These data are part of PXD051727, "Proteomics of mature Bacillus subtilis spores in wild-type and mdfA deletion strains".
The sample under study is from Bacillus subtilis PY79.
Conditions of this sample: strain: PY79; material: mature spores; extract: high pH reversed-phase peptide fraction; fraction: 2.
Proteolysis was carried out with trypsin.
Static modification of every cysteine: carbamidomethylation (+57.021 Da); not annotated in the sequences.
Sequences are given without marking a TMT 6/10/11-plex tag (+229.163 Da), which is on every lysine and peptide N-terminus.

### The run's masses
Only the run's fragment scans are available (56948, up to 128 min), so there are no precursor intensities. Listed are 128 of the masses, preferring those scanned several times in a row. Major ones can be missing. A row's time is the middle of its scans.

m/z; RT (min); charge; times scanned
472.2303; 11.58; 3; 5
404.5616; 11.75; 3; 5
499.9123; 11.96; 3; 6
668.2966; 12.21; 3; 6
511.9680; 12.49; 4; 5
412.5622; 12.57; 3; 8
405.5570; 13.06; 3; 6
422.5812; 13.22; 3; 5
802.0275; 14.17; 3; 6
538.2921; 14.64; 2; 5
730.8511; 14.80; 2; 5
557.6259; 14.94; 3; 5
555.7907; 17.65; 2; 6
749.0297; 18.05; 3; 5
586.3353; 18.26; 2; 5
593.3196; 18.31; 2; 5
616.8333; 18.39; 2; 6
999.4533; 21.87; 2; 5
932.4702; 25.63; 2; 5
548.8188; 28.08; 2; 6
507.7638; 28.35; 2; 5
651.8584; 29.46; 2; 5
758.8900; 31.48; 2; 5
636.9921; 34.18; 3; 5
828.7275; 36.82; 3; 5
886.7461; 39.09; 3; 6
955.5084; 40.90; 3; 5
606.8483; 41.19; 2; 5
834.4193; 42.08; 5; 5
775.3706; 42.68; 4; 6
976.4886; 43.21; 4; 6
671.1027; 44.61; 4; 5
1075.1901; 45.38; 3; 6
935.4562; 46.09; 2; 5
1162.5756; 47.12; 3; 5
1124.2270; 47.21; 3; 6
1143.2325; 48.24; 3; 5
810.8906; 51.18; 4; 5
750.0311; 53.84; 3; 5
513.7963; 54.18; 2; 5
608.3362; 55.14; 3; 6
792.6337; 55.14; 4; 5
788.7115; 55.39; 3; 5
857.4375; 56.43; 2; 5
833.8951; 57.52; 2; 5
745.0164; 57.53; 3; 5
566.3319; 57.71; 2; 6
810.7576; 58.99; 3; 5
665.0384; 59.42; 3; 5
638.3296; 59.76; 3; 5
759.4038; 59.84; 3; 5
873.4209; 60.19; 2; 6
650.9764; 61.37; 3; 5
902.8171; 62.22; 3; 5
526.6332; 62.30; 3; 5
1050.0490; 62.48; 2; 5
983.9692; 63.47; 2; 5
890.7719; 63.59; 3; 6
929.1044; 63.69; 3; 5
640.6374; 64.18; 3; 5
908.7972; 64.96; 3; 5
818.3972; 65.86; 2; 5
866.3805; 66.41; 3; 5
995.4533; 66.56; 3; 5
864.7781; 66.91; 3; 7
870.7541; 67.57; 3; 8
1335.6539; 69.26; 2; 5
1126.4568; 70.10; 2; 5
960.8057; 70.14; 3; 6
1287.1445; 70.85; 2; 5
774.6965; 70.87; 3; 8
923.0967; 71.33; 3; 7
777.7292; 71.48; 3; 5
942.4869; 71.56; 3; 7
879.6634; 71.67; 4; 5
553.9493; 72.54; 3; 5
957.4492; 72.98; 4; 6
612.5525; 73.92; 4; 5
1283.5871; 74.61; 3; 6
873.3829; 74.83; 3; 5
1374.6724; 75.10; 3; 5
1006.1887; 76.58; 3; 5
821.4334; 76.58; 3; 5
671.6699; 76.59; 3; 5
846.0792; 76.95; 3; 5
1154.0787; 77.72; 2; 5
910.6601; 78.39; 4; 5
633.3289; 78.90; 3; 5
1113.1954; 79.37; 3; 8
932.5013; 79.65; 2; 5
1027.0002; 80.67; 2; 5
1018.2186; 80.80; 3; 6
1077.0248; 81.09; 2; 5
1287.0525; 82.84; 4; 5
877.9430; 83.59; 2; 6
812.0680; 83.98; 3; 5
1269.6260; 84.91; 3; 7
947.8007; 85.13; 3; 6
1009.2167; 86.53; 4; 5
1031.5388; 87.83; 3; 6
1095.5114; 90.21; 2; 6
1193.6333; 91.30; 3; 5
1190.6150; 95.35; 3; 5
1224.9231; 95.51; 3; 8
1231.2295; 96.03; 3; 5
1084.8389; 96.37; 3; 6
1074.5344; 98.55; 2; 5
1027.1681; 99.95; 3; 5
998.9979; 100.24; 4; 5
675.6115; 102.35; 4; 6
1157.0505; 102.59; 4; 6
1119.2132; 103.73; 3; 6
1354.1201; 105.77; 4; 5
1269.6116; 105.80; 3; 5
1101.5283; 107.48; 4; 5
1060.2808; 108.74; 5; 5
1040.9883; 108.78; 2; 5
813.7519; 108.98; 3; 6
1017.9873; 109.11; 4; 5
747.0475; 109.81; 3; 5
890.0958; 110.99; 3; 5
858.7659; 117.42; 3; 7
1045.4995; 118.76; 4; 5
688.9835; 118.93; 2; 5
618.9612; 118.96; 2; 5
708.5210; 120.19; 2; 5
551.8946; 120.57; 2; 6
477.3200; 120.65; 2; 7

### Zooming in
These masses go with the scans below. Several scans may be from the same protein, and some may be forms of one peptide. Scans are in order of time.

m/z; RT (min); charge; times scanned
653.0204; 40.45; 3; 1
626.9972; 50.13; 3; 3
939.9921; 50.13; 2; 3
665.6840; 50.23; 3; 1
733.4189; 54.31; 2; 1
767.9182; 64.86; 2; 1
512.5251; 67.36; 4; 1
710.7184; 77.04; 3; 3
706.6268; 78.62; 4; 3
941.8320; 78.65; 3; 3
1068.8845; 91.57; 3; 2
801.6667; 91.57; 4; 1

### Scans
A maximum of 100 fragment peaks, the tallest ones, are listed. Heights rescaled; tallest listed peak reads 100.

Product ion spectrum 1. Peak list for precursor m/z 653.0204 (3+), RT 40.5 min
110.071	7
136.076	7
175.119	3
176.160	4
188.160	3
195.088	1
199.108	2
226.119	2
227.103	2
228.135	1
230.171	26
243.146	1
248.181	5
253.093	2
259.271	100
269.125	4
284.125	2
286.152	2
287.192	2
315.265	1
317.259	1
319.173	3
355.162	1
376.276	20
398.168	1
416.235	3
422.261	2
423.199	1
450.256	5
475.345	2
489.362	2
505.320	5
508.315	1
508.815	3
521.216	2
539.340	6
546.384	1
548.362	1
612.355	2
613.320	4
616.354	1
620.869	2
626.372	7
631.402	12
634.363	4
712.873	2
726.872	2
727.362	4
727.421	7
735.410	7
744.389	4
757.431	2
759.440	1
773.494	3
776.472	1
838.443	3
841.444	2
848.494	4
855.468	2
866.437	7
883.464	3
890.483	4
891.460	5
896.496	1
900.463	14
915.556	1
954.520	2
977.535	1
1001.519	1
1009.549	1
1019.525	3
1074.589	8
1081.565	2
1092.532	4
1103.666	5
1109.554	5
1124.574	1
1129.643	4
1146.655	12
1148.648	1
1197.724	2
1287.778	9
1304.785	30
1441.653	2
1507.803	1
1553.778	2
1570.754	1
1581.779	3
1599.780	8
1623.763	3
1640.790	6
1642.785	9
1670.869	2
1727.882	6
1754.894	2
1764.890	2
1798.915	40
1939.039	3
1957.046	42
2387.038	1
Fragment matches: imm(Y) = 136.076, cleaved tag = 230.171, b1 = 287.192, y1 = 376.276, y5-NH3++ = 416.235, a2 = 422.261, b2 = 450.256, y2 = 505.320, b3 = 613.320, y3-H2O = 616.354, y3 = 634.363, b10++ = 726.872, b4 = 727.362, y4 = 735.410, y5 = 848.494, a5 = 855.468, b5-NH3 = 866.437, b5 = 883.464, y6 = 977.535, y7 = 1074.589, a7 = 1081.565, b7-NH3 = 1092.532, b7 = 1109.554, y10 = 1507.803, a11 = 1553.778, b11 = 1581.779, y11 = 1670.869, prec = 1957.046
ID: GYYNRPELTEEK - secure, 99%
From: Surfactin synthase subunit 1 (srfAA, P27206)

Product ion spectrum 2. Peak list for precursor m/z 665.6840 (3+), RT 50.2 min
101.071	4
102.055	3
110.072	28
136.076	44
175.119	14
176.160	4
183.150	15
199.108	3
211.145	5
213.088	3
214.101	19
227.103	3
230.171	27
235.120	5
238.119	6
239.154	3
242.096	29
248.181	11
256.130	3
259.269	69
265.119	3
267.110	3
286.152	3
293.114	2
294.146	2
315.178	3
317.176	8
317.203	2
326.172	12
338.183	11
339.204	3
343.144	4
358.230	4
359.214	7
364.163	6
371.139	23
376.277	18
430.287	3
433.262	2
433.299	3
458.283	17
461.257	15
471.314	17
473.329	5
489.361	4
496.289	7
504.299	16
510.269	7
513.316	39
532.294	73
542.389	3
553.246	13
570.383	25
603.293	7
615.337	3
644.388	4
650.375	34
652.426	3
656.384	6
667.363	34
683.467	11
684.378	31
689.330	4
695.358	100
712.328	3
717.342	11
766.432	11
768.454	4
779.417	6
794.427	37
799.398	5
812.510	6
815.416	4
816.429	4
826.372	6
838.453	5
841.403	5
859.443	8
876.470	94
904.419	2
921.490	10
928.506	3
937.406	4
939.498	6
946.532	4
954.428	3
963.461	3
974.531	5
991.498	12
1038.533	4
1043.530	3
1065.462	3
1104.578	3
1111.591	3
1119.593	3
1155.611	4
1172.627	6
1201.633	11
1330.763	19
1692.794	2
Fragment matches: imm(Q) = 101.071, imm(E) = 102.055, imm(H) = 110.072, imm(Y) = 136.076, y1 = 175.119, int. PI-CO = 183.150, int. PE-CO = 199.108, int. PI = 211.145, int. DP = 213.088, int. PE = 227.103, cleaved tag = 230.171, int. HP = 235.120, int. EH = 267.110, y2-NH3 = 286.152, y5-NH3++ = 317.176, b1 = 317.203, int. PID = 326.172, int. PIQ = 339.204, int. PEH = 364.163, a3 = 433.262, b3 = 461.257, y4-NH3 = 496.289, a4 = 504.299, y4 = 513.316, b4 = 532.294, y5 = 650.375, a5 = 667.363, int. PIDPEH = 689.330, b5 = 695.358, a6 = 766.432, y6 = 779.417, b6 = 794.427, y7-NH3 = 859.443, y7 = 876.470, y8 = 991.498, y9 = 1104.578, b9 = 1119.593, y10 = 1201.633
ID: SGSAYVPIDPEHPIQR - probable, 90%
From: Surfactin synthase subunit 1 (srfAA, P27206)

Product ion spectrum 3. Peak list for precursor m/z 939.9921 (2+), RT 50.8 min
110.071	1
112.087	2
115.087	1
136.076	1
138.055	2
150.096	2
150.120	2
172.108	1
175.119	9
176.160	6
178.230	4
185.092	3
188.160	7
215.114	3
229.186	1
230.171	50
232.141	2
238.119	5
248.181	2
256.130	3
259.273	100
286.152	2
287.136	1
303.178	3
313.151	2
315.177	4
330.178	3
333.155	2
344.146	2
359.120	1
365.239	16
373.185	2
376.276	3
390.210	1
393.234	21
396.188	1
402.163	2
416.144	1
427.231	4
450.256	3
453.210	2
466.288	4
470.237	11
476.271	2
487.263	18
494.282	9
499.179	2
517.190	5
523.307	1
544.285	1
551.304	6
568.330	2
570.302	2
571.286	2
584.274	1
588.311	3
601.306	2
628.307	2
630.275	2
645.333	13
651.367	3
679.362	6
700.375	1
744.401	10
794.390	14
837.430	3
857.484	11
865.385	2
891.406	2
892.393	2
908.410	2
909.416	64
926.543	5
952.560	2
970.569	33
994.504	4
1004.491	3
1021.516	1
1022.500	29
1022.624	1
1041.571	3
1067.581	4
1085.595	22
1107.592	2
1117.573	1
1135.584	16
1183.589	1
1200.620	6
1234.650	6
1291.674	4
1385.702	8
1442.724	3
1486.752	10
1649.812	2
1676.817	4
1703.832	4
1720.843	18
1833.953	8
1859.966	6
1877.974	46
Fragment matches: imm(R-NH3) = 112.087, imm(Y) = 136.076, y1 = 175.119, int. PS = 185.092, y2-NH3 = 215.114, cleaved tag = 230.171, y2 = 232.141, int. GTP-H2O = 238.119, int. GTP = 256.130, y3-NH3 = 286.152, int. TGQ = 287.136, y3 = 303.178, int. PSAG = 313.151, int. DDI = 344.146, int. QDD = 359.120, a1 = 365.239, y4-NH3 = 373.185, y4 = 390.210, b1 = 393.234, int. TGQD = 402.163, int. GQDD = 416.144, a2 = 466.288, y5-NH3 = 470.237, b2-H2O = 476.271, y5 = 487.263, b2 = 494.282, a3 = 523.307, b3 = 551.304, y6-H2O = 570.302, y6-NH3 = 571.286, y6 = 588.311, y7-NH3 = 628.307, y7 = 645.333, a4 = 651.367, b4 = 679.362, y8 = 744.401, b5 = 794.390, y9 = 857.484, b6-H2O = 891.406, b6-NH3 = 892.393, b6 = 909.416, y10-H2O = 952.560, y10 = 970.569, a7 = 994.504, b7-H2O = 1004.491, b7 = 1022.500, y11-H2O = 1067.581, y11 = 1085.595, a8 = 1107.592, b8-H2O = 1117.573, b8 = 1135.584, y12-NH3 = 1183.589, y12 = 1200.620, b9 = 1234.650, b10 = 1291.674, y14 = 1385.702, y15 = 1486.752
ID: YTGQDDIIVGTPSAGR - secure, 99%
From: Surfactin synthase subunit 1 (srfAA, P27206)

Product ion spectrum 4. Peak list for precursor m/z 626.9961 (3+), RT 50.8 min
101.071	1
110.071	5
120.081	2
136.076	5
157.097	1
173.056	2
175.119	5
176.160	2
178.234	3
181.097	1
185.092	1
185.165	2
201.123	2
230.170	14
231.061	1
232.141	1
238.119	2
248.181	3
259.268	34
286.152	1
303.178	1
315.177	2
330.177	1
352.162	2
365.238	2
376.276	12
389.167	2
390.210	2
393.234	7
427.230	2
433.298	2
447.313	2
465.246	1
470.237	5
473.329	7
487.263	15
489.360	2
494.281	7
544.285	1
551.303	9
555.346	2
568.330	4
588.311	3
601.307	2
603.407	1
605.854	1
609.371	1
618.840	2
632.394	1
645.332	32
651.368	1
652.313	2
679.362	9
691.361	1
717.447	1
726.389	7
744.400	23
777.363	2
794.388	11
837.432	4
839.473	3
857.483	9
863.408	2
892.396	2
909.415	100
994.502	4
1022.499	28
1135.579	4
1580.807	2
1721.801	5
The same neutral mass as scan 3, at another charge and at about the same time. Shared peaks include scan 3's y2, y3, y4, y5, y6, y7, y8 and y9.
Fragment matches: imm(Q) = 101.071, imm(Y) = 136.076, int. VG = 157.097, y1 = 175.119, int. PS = 185.092, cleaved tag = 230.170, int. DD = 231.061, y2 = 232.141, y3-NH3 = 286.152, y3 = 303.178, a1 = 365.238, y4 = 390.210, b1 = 393.234, y5-NH3 = 470.237, y5 = 487.263, b2 = 494.281, b3 = 551.303, y6 = 588.311, y7 = 645.332, a4 = 651.368, b4 = 679.362, y8-H2O = 726.389, y8 = 744.400, b5-NH3 = 777.363, b5 = 794.388, y9-H2O = 839.473, y9 = 857.483, b6-NH3 = 892.396, b6 = 909.415, a7 = 994.502, b7 = 1022.499, b8 = 1135.579
ID: YTGQDDIIVGTPSAGR - secure, 99%
From: Surfactin synthase subunit 1 (srfAA, P27206)

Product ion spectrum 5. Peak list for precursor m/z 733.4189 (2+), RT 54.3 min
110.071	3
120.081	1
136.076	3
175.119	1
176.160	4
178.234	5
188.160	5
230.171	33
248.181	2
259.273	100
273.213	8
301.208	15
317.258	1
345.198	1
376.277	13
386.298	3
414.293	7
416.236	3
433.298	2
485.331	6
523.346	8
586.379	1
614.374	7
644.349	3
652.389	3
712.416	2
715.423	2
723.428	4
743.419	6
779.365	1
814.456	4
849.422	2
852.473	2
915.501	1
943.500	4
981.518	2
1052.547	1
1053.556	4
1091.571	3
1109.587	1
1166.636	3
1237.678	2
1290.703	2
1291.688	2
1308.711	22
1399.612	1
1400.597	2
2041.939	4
Fragment matches: imm(F) = 120.081, cleaved tag = 230.171, a1 = 273.213, b1 = 301.208, y1 = 376.277, a2 = 386.298, b2 = 414.293, b3 = 485.331, y2 = 523.346, a4 = 586.379, b4 = 614.374, y3 = 652.389, a5 = 715.423, y4 = 723.428, b5 = 743.419, b6 = 814.456, y5 = 852.473, a7 = 915.501, b7 = 943.500, y6 = 981.518, y7 = 1052.547
ID: ALAEEAEFK - secure, 99%
From: Surfactin synthase subunit 1 (srfAA, P27206)

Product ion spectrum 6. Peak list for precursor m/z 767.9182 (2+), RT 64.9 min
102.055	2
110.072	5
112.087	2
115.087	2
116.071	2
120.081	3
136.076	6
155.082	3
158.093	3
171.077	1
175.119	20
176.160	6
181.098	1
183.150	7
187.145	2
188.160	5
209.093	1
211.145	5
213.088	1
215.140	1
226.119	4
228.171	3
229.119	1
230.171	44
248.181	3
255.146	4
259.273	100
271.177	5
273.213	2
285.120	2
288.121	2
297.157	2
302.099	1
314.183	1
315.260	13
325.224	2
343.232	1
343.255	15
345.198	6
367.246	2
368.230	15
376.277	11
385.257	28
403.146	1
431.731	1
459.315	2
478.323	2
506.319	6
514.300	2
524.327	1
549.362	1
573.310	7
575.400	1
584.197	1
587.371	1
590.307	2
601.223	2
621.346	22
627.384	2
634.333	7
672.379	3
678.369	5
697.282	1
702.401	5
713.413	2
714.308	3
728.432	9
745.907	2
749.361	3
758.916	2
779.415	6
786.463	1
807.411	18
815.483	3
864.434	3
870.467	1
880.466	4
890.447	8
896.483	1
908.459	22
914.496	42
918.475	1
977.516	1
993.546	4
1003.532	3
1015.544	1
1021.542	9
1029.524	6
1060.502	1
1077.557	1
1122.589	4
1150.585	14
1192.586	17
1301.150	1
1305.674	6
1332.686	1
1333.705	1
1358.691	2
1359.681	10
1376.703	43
Fragment matches: imm(E) = 102.055, imm(R-NH3) = 112.087, imm(Y) = 136.076, y1-NH3 = 158.093, y1 = 175.119, int. PL-CO = 183.150, int. TL-CO = 187.145, int. PL = 211.145, int. TL = 215.140, cleaved tag = 230.171, y2-NH3 = 271.177, int. GET = 288.121, int. DGE = 302.099, a1 = 315.260, b1 = 343.255, y3-H2O = 367.246, y3-NH3 = 368.230, y3 = 385.257, int. DGET = 403.146, a2 = 478.323, b2 = 506.319, y4 = 514.300, b3 = 621.346, y5 = 627.384, b4 = 678.369, y6 = 728.432, prec-H2O++ = 758.916, a5 = 779.415, b5 = 807.411, a6 = 880.466, b6-H2O = 890.447, y8-H2O = 896.483, b6 = 908.459, y8 = 914.496, a7 = 993.546, b7-H2O = 1003.532, b7 = 1021.542, y9 = 1029.524, a8 = 1122.589, b8 = 1150.585, y10 = 1192.586
ID: LYDGETLEPLR - secure, 99%
From: Surfactin synthase subunit 1 (srfAA, P27206)

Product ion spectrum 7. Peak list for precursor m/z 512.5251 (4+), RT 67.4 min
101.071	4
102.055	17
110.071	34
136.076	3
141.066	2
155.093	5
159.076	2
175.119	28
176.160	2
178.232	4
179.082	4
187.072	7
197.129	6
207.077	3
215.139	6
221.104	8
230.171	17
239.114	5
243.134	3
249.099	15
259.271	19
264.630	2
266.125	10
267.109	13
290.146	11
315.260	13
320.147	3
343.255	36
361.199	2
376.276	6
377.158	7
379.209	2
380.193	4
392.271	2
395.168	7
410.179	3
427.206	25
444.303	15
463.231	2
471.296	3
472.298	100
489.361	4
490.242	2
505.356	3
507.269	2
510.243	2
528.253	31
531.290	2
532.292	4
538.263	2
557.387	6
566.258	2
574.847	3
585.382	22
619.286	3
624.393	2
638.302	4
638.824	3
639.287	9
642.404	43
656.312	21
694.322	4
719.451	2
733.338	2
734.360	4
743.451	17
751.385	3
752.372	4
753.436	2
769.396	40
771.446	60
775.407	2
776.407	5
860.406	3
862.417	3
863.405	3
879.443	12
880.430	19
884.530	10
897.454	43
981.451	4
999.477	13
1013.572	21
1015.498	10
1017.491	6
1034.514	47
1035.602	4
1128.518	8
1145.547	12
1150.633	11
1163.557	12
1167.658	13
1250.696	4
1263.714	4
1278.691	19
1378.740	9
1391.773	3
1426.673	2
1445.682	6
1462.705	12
Fragment matches: imm(Q) = 101.071, imm(E) = 102.055, imm(H) = 110.071, int. GE-CO = 159.076, y1 = 175.119, int. GE = 187.072, int. EL-CO = 215.139, int. TH-H2O = 221.104, cleaved tag = 230.171, int. TH = 239.114, int. EL = 243.134, int. EH-H2O = 249.099, y4++ = 264.630, int. HQ = 266.125, int. EH = 267.109, y2 = 290.146, a1 = 315.260, y5-NH3++ = 320.147, b1 = 343.255, int. EHQ-H2O = 377.158, int. HQL = 379.209, int. IEH = 380.193, int. EHQ = 395.168, y3-NH3 = 410.179, y3 = 427.206, a2 = 444.303, b2 = 472.298, int. HQLQ = 507.269, y4-H2O = 510.243, y4 = 528.253, a3 = 557.387, b3 = 585.382, b4-H2O = 624.393, y5-H2O = 638.302, y10++ = 638.824, y5-NH3 = 639.287, b4 = 642.404, y5 = 656.312, a5 = 743.451, y6-H2O = 751.385, y6-NH3 = 752.372, b5-H2O = 753.436, y6 = 769.396, b5 = 771.446, y7-H2O = 879.443, y7-NH3 = 880.430, b6 = 884.530, y7 = 897.454, b7 = 1013.572, y8-NH3 = 1017.491, y8 = 1034.514, y9-H2O = 1145.547, b8 = 1150.633, y9 = 1163.557, a9 = 1250.696, b9 = 1278.691, b10 = 1391.773, y12-NH3 = 1445.682, y12 = 1462.705
ID: IELGEIEHQLQTHDR - secure, 99%
From: Surfactin synthase subunit 1 (srfAA, P27206)

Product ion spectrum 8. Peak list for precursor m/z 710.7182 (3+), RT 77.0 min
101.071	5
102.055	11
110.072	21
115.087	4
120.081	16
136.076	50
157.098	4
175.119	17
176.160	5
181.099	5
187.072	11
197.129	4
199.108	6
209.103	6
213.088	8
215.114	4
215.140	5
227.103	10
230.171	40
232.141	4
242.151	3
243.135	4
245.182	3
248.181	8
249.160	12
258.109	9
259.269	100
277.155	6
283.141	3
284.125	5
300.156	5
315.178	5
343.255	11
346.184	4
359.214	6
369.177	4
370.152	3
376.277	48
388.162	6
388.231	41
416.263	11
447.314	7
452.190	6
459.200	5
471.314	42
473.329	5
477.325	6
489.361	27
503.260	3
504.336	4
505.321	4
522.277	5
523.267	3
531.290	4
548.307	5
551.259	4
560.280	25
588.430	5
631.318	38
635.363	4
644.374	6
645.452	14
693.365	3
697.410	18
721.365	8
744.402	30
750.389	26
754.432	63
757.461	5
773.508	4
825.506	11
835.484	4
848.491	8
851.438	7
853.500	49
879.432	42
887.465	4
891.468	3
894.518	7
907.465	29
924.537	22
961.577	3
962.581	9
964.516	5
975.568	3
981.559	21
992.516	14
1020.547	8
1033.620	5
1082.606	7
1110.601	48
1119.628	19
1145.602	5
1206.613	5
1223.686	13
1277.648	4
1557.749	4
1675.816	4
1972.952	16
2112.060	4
Fragment matches: imm(Q) = 101.071, imm(E) = 102.055, imm(Y) = 136.076, int. GV = 157.098, y1 = 175.119, int. EG = 187.072, int. PE-CO = 199.108, y2-NH3 = 215.114, int. EL-CO = 215.140, int. PE = 227.103, cleaved tag = 230.171, y2 = 232.141, int. IAG = 242.151, int. EL = 243.135, int. LY-CO = 249.160, int. AGE = 258.109, int. LY = 277.155, int. PEG = 284.125, int. GEL = 300.156, b1 = 343.255, y4 = 388.231, b2 = 471.314, y5 = 503.260, y6 = 560.280, y7 = 631.318, b4 = 697.410, y8 = 744.402, b5 = 754.432, a6 = 825.506, b6-H2O = 835.484, b6 = 853.500, y9 = 907.465, b7 = 924.537, b8 = 981.559, y10 = 1020.547, a9 = 1082.606, b9 = 1110.601, y12 = 1206.613, b10 = 1223.686, y13 = 1277.648
ID: LQPEGVAGELYIAGDGVGR - secure, 99%
From: Surfactin synthase subunit 1 (srfAA, P27206)

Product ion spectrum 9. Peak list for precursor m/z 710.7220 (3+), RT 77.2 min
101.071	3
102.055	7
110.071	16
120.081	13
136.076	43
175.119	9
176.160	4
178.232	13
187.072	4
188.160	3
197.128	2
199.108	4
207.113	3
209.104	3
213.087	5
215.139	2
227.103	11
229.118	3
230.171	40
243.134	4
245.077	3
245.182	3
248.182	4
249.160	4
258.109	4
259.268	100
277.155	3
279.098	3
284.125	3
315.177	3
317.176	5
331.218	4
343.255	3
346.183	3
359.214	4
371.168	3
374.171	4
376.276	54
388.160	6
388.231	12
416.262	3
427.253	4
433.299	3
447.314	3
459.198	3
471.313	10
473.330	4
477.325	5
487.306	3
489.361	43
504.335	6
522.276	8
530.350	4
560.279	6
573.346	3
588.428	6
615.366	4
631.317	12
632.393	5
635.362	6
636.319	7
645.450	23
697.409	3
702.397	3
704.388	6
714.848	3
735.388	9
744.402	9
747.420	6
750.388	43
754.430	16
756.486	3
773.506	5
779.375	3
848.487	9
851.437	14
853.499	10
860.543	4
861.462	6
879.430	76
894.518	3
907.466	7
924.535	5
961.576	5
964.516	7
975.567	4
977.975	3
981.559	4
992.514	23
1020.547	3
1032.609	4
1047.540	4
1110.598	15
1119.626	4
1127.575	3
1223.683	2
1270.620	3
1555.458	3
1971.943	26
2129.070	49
Same precursor as scan 8 and at about the same time. Shared peaks include scan 8's b10, y1, y4, y6, y7, y8, y9 and y10.
Fragment matches: imm(Q) = 101.071, imm(E) = 102.055, imm(Y) = 136.076, y1 = 175.119, cleaved tag = 230.171, b1 = 343.255, y4 = 388.231, b2 = 471.313, y6 = 560.279, y7 = 631.317, b4 = 697.409, y8 = 744.402, b5 = 754.430, b6 = 853.499, y9 = 907.466, b7 = 924.535, b8 = 981.559, y10 = 1020.547, b9 = 1110.598, b10 = 1223.683
ID: LQPEGVAGELYIAGDGVGR - probable, 90%
From: Surfactin synthase subunit 1 (srfAA, P27206)

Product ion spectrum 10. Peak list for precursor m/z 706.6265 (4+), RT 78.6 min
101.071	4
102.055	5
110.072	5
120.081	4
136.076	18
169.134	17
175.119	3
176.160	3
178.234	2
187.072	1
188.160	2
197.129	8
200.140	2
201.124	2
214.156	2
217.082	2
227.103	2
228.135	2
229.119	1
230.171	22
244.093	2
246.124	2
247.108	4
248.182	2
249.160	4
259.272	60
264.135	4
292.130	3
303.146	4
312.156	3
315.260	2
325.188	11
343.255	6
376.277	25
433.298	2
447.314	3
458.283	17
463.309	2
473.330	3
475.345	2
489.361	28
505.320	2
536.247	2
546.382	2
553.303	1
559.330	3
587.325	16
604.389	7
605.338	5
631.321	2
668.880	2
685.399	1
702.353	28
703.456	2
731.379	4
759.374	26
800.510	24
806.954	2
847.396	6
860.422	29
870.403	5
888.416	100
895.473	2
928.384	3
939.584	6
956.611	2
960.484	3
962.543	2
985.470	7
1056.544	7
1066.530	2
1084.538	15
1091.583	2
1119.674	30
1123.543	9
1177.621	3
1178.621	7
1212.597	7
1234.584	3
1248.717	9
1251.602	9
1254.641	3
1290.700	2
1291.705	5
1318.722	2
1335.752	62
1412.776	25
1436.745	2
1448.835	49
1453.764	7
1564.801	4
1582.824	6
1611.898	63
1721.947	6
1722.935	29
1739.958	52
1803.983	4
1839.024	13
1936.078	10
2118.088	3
Fragment matches: imm(Q) = 101.071, imm(E) = 102.055, imm(Y) = 136.076, int. PV-CO = 169.134, int. GE = 187.072, int. PV = 197.129, int. VQ-CO = 200.140, int. IS = 201.124, int. SE = 217.082, int. EP = 227.103, int. VQ = 228.135, int. DI = 229.119, cleaved tag = 230.171, int. QY-CO = 264.135, int. QY = 292.130, int. PVD = 312.156, a1 = 315.260, int. PVQ = 325.188, b1 = 343.255, y1 = 376.277, b2 = 458.283, y2 = 489.361, int. SEYR = 536.247, a3 = 559.330, b3 = 587.325, y3 = 604.389, b4 = 702.353, y4 = 703.456, a5 = 731.379, b5 = 759.374, y5 = 800.510, a6 = 860.422, b6-H2O = 870.403, b6 = 888.416, y6-NH3 = 939.584, y6 = 956.611, b7 = 985.470, a8 = 1056.544, b8-H2O = 1066.530, b8 = 1084.538, y7 = 1119.674, b9 = 1212.597, y8 = 1248.717, y9-NH3 = 1318.722, y9 = 1335.752, y10 = 1448.835, y11 = 1611.898, y12-H2O = 1721.947, y12-NH3 = 1722.935, y12 = 1739.958, y13 = 1839.024, y14 = 1936.078
ID: LDEN(+0.98)GEPVQYISEYRPVDIK - secure, 99%
From: Surfactin synthase subunit 1 (srfAA, P27206)

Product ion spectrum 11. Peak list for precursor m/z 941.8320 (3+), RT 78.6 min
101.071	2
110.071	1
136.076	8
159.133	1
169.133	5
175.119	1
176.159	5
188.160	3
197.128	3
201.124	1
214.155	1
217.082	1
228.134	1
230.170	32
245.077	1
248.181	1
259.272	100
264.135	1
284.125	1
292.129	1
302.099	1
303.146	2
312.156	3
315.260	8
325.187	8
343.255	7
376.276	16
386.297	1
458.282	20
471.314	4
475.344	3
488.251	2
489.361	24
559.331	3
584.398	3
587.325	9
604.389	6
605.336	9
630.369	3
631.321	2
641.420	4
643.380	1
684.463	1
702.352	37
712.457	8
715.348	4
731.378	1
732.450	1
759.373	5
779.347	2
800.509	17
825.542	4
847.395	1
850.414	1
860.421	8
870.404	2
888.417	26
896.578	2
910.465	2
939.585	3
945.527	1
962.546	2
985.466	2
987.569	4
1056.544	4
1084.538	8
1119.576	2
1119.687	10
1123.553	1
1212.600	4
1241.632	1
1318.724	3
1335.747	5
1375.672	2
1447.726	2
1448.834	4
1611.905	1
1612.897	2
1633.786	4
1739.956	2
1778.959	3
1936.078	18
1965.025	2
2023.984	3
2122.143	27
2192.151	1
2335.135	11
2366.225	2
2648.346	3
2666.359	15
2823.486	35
The same neutral mass as scan 10, in a different charge state and at about the same time. Recurring here: scan 10's y2, y3, y5, y9, y10, y11, y12 and y14.
Fragment matches: imm(Q) = 101.071, imm(Y) = 136.076, int. PV-CO = 169.133, int. PV = 197.128, int. IS = 201.124, int. SE = 217.082, int. VQ = 228.134, cleaved tag = 230.170, int. DE = 245.077, int. QY-CO = 264.135, int. GEP = 284.125, int. QY = 292.129, int. EN(+0.98)G = 302.099, int. PVD = 312.156, a1 = 315.260, int. PVQ = 325.187, b1 = 343.255, y1 = 376.276, b2 = 458.282, int. PVQY = 488.251, y2 = 489.361, a3 = 559.331, b3 = 587.325, y3 = 604.389, b4 = 702.352, a5 = 731.378, b5 = 759.373, y5 = 800.509, a6 = 860.421, b6-H2O = 870.404, b6 = 888.417, y6-NH3 = 939.585, b7 = 985.466, a8 = 1056.544, b8 = 1084.538, b9 = 1212.600, y9-NH3 = 1318.724, y9 = 1335.747, b10 = 1375.672, y10 = 1448.834, y11 = 1611.905, y11 13C = 1612.897, y12 = 1739.956, y14 = 1936.078, b15 = 2023.984, y16 = 2122.143, b18 = 2335.135, y18 = 2366.225, prec = 2823.486
ID: LDEN(+0.98)GEPVQYISEYRPVDIK - secure, 99%
From: Surfactin synthase subunit 1 (srfAA, P27206)

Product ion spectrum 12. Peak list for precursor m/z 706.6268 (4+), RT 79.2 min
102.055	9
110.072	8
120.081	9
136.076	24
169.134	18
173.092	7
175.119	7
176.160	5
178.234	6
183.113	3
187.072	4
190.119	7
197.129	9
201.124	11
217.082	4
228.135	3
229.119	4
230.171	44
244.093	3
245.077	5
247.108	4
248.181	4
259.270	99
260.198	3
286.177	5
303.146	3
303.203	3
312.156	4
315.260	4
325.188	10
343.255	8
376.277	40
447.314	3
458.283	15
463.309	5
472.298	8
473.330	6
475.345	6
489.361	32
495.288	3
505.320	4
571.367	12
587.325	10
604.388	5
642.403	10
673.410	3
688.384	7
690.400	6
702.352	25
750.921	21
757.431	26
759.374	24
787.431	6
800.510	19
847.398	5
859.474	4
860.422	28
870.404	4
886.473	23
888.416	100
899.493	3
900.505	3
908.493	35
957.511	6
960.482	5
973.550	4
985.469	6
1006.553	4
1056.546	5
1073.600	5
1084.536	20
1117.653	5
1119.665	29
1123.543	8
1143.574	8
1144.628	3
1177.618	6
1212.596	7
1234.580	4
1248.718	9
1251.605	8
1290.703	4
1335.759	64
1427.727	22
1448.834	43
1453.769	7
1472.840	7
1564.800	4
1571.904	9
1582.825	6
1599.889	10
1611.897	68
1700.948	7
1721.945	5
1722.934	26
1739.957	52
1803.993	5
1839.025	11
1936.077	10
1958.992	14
The same precursor as scan 10. Recurring here: scan 10's y7, y8, y9, y10, y11, y12, y13 and y14.
Fragment matches: imm(E) = 102.055, imm(Y) = 136.076, int. PV-CO = 169.134, int. IS-H2O = 183.113, int. GE = 187.072, int. PV = 197.129, int. IS = 201.124, int. SE = 217.082, int. VQ = 228.135, int. DI = 229.119, cleaved tag = 230.171, int. DE = 245.077, int. PVD = 312.156, a1 = 315.260, int. PVQ = 325.188, b1 = 343.255, y1 = 376.277, b2 = 458.283, y2 = 489.361, b3 = 587.325, y3 = 604.388, b4 = 702.352, b5 = 759.374, y5 = 800.510, a6 = 860.422, b6-H2O = 870.404, b6 = 888.416, b7 = 985.469, a8 = 1056.546, b8 = 1084.536, y7 = 1119.665, b9 = 1212.596, y8 = 1248.718, y9 = 1335.759, y10 = 1448.834, y11 = 1611.897, y12-H2O = 1721.945, y12-NH3 = 1722.934, y12 = 1739.957, y13 = 1839.025, y14 = 1936.077
ID: LDEN(+0.98)GEPVQYISEYRPVDIK - secure, 99%
From: Surfactin synthase subunit 1 (srfAA, P27206)

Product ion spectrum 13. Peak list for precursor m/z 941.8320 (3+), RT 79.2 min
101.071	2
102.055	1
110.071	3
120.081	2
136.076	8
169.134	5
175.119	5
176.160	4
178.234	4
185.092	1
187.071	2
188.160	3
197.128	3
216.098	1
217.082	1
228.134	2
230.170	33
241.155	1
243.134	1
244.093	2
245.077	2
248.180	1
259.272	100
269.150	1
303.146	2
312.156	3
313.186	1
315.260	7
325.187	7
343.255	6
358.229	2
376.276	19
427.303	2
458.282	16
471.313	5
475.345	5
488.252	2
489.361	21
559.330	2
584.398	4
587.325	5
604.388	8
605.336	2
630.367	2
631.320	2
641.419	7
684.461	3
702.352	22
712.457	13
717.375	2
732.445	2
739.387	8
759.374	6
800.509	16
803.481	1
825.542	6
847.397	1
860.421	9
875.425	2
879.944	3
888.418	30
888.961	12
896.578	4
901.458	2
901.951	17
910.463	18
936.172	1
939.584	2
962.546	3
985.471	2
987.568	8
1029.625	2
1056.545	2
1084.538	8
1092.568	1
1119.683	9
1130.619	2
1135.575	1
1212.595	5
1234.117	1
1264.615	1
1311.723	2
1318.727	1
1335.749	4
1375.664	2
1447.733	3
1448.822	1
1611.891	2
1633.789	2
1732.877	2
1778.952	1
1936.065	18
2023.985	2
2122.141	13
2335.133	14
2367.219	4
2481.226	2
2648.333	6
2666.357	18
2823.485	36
The same precursor as scan 11. The peaks in common include scan 11's y2, y3, y5, y9, y10, y11, y14 and y16.
Fragment matches: imm(Q) = 101.071, imm(E) = 102.055, imm(Y) = 136.076, cleaved tag = 230.170, int. PVD = 312.156, a1 = 315.260, int. PVQ = 325.187, b1 = 343.255, y1 = 376.276, b2 = 458.282, int. PVQY = 488.252, y2 = 489.361, a3 = 559.330, b3 = 587.325, y3 = 604.388, b4 = 702.352, b5 = 759.374, y5 = 800.509, a6 = 860.421, b6 = 888.418, y6-NH3 = 939.584, b7 = 985.471, a8 = 1056.545, b8 = 1084.538, y7 = 1119.683, b9 = 1212.595, y9-NH3 = 1318.727, y9 = 1335.749, b10 = 1375.664, y10 = 1448.822, y11 = 1611.891, y14 = 1936.065, b15 = 2023.985, y16 = 2122.141, b18 = 2335.133, y19 = 2481.226, prec = 2823.485
ID: LDEN(+0.98)GEPVQYISEYRPVDIK - secure, 99%
From: Surfactin synthase subunit 1 (srfAA, P27206)

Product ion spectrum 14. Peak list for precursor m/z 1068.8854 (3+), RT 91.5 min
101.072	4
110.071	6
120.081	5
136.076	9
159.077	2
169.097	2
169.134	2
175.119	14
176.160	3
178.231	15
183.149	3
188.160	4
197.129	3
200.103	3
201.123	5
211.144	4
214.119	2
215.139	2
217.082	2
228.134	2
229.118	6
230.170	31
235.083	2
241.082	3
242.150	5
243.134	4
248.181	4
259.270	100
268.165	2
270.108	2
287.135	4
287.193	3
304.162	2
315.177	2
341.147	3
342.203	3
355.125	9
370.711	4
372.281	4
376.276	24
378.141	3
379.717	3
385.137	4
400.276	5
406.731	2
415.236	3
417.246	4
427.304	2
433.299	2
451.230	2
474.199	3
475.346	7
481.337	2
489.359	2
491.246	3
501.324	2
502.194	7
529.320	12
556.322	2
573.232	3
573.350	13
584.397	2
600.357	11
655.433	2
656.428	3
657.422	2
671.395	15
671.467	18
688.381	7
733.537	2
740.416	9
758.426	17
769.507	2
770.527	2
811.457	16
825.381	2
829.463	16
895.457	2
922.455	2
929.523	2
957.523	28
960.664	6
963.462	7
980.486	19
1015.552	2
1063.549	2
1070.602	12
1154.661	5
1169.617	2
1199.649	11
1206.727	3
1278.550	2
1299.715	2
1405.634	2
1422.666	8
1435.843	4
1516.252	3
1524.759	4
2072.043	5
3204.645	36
Fragment matches: imm(Q) = 101.072, imm(Y) = 136.076, y1 = 175.119, cleaved tag = 230.170, y2-NH3 = 287.135, b1 = 287.193, y2 = 304.162, int. LEV = 342.203, a2 = 372.281, b2 = 400.276, y3 = 417.246, a3 = 501.324, b3 = 529.320, y4-NH3 = 556.322, y4 = 573.350, b4 = 600.357, b5 = 671.395, y5 = 688.381, b6-H2O = 740.416, b6 = 758.426, b7-H2O = 811.457, b7 = 829.463, a8 = 929.523, b8 = 957.523, y7-NH3 = 963.462, y7 = 980.486, b9 = 1070.602, b10 = 1199.649, y12-NH3 = 1405.634, y12 = 1422.666
ID: GLEAASAQLEVIQIEGQAADYEDRIER at M+1 - secure, 98%
From: Surfactin synthase subunit 1 (srfAA, P27206)

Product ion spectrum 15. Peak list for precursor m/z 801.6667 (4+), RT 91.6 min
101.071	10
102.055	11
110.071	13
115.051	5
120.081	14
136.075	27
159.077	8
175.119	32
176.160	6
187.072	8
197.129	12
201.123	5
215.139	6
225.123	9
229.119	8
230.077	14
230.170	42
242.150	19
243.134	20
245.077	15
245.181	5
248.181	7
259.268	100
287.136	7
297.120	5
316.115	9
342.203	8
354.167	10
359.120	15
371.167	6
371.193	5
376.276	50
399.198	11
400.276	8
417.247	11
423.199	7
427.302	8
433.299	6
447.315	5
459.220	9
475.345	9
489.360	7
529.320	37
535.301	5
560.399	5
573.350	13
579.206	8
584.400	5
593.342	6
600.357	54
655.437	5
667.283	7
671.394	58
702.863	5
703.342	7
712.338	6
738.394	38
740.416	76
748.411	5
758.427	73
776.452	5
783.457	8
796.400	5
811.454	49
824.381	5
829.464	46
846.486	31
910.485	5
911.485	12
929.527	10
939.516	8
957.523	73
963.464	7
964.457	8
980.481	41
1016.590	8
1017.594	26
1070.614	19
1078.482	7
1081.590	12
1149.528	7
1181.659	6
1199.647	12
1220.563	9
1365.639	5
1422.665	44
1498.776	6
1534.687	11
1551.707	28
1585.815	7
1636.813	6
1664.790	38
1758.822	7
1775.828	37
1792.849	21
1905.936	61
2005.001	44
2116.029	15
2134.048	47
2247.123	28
Fragment matches: imm(Q) = 101.071, imm(E) = 102.055, imm(Y) = 136.075, int. AS = 159.077, y1 = 175.119, int. EG = 187.072, int. EV-CO = 201.123, int. LE-CO = 215.139, int. LE-H2O = 225.123, int. EV = 229.119, cleaved tag = 230.170, int. QL = 242.150, int. LE = 243.134, int. ED = 245.077, y2-NH3 = 287.136, int. LEV = 342.203, int. QLE = 371.193, b2 = 400.276, y3 = 417.247, b3 = 529.320, y4 = 573.350, b4 = 600.357, b5 = 671.394, b6-H2O = 740.416, b6 = 758.427, b7-H2O = 811.454, y14-NH3++ = 824.381, b7 = 829.464, a8 = 929.527, b8-H2O = 939.516, b8 = 957.523, y7-NH3 = 963.464, y7 = 980.481, b9 = 1070.614, y8-NH3 = 1078.482, y9-NH3 = 1149.528, b10 = 1199.647, y10-NH3 = 1220.563, y11 = 1365.639, y12 = 1422.665, y13-NH3 = 1534.687, y13 = 1551.707, y14 = 1664.790, y15-NH3 = 1775.828, y15 = 1792.849, y16 = 1905.936, y17 = 2005.001, y18-H2O = 2116.029, y18 = 2134.048, y19 = 2247.123
ID: GLEAASAQLEVIQIEGQAADYEDRIER - secure, 99%
From: Surfactin synthase subunit 1 (srfAA, P27206)

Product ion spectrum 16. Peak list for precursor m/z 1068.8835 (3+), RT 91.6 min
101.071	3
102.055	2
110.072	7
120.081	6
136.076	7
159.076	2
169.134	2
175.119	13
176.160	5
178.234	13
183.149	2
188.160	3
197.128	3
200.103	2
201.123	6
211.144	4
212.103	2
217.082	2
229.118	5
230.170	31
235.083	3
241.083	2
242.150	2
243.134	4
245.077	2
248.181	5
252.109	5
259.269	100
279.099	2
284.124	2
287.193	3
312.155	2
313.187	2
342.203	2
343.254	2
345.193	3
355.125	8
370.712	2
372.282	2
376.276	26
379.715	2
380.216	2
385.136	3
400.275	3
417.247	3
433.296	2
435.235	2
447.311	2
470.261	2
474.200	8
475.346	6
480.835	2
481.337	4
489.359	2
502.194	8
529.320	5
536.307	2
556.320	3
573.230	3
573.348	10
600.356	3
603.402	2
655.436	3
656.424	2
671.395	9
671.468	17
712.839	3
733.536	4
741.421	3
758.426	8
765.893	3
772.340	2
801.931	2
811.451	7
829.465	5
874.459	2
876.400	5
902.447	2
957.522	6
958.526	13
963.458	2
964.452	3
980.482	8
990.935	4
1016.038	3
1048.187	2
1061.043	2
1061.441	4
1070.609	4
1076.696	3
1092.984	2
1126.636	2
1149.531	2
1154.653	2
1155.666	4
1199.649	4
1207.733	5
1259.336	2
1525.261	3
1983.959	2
Fragment matches: imm(Q) = 101.071, imm(E) = 102.055, imm(Y) = 136.076, y1 = 175.119, cleaved tag = 230.170, b1 = 287.193, int. AQL = 313.187, int. LEV = 342.203, a2 = 372.282, b2 = 400.275, y3 = 417.247, int. QLEV = 470.261, b3 = 529.320, y4-NH3 = 556.320, y4 = 573.348, b4 = 600.356, b5 = 671.395, b6 = 758.426, b7-H2O = 811.451, b7 = 829.465, b8 = 957.522, b8 13C = 958.526, y7-NH3 = 963.458, y7 = 980.482, b9 = 1070.609, y9-NH3 = 1149.531, b10 = 1199.649
ID: GLEAASAQLEVIQIEGQAADYEDRIER at M+1 - probable, 90%
From: Surfactin synthase subunit 1 (srfAA, P27206)

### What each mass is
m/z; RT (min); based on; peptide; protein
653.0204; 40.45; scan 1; GYYNRPELTEEK; srfAA
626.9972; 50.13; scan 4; YTGQDDIIVGTPSAGR; srfAA
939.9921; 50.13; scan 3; YTGQDDIIVGTPSAGR; srfAA
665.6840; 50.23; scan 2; SGSAYVPIDPEHPIQR; srfAA
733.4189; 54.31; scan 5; ALAEEAEFK; srfAA
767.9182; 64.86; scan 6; LYDGETLEPLR; srfAA
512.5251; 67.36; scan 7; IELGEIEHQLQTHDR; srfAA
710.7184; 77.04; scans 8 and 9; LQPEGVAGELYIAGDGVGR; srfAA
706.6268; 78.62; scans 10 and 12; LDEN(+0.98)GEPVQYISEYRPVDIK; srfAA
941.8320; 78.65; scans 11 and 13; LDEN(+0.98)GEPVQYISEYRPVDIK; srfAA
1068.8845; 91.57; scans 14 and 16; GLEAASAQLEVIQIEGQAADYEDRIER at M+1; srfAA
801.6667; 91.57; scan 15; GLEAASAQLEVIQIEGQAADYEDRIER; srfAA

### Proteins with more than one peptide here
- Scans 1, 2, 3, 4, 5, 6, 7, 8, 9, 10, 11, 12, 13, 14, 15 and 16: 9 peptides of Surfactin synthase subunit 1 (srfAA, P27206). These scans cover residues 67-86, 797-815, 1308-1323, 1578-1593, 1614-1622, 1857-1868, 1912-1926, 2244-2254 and 3193-3219 of its 3587 residues.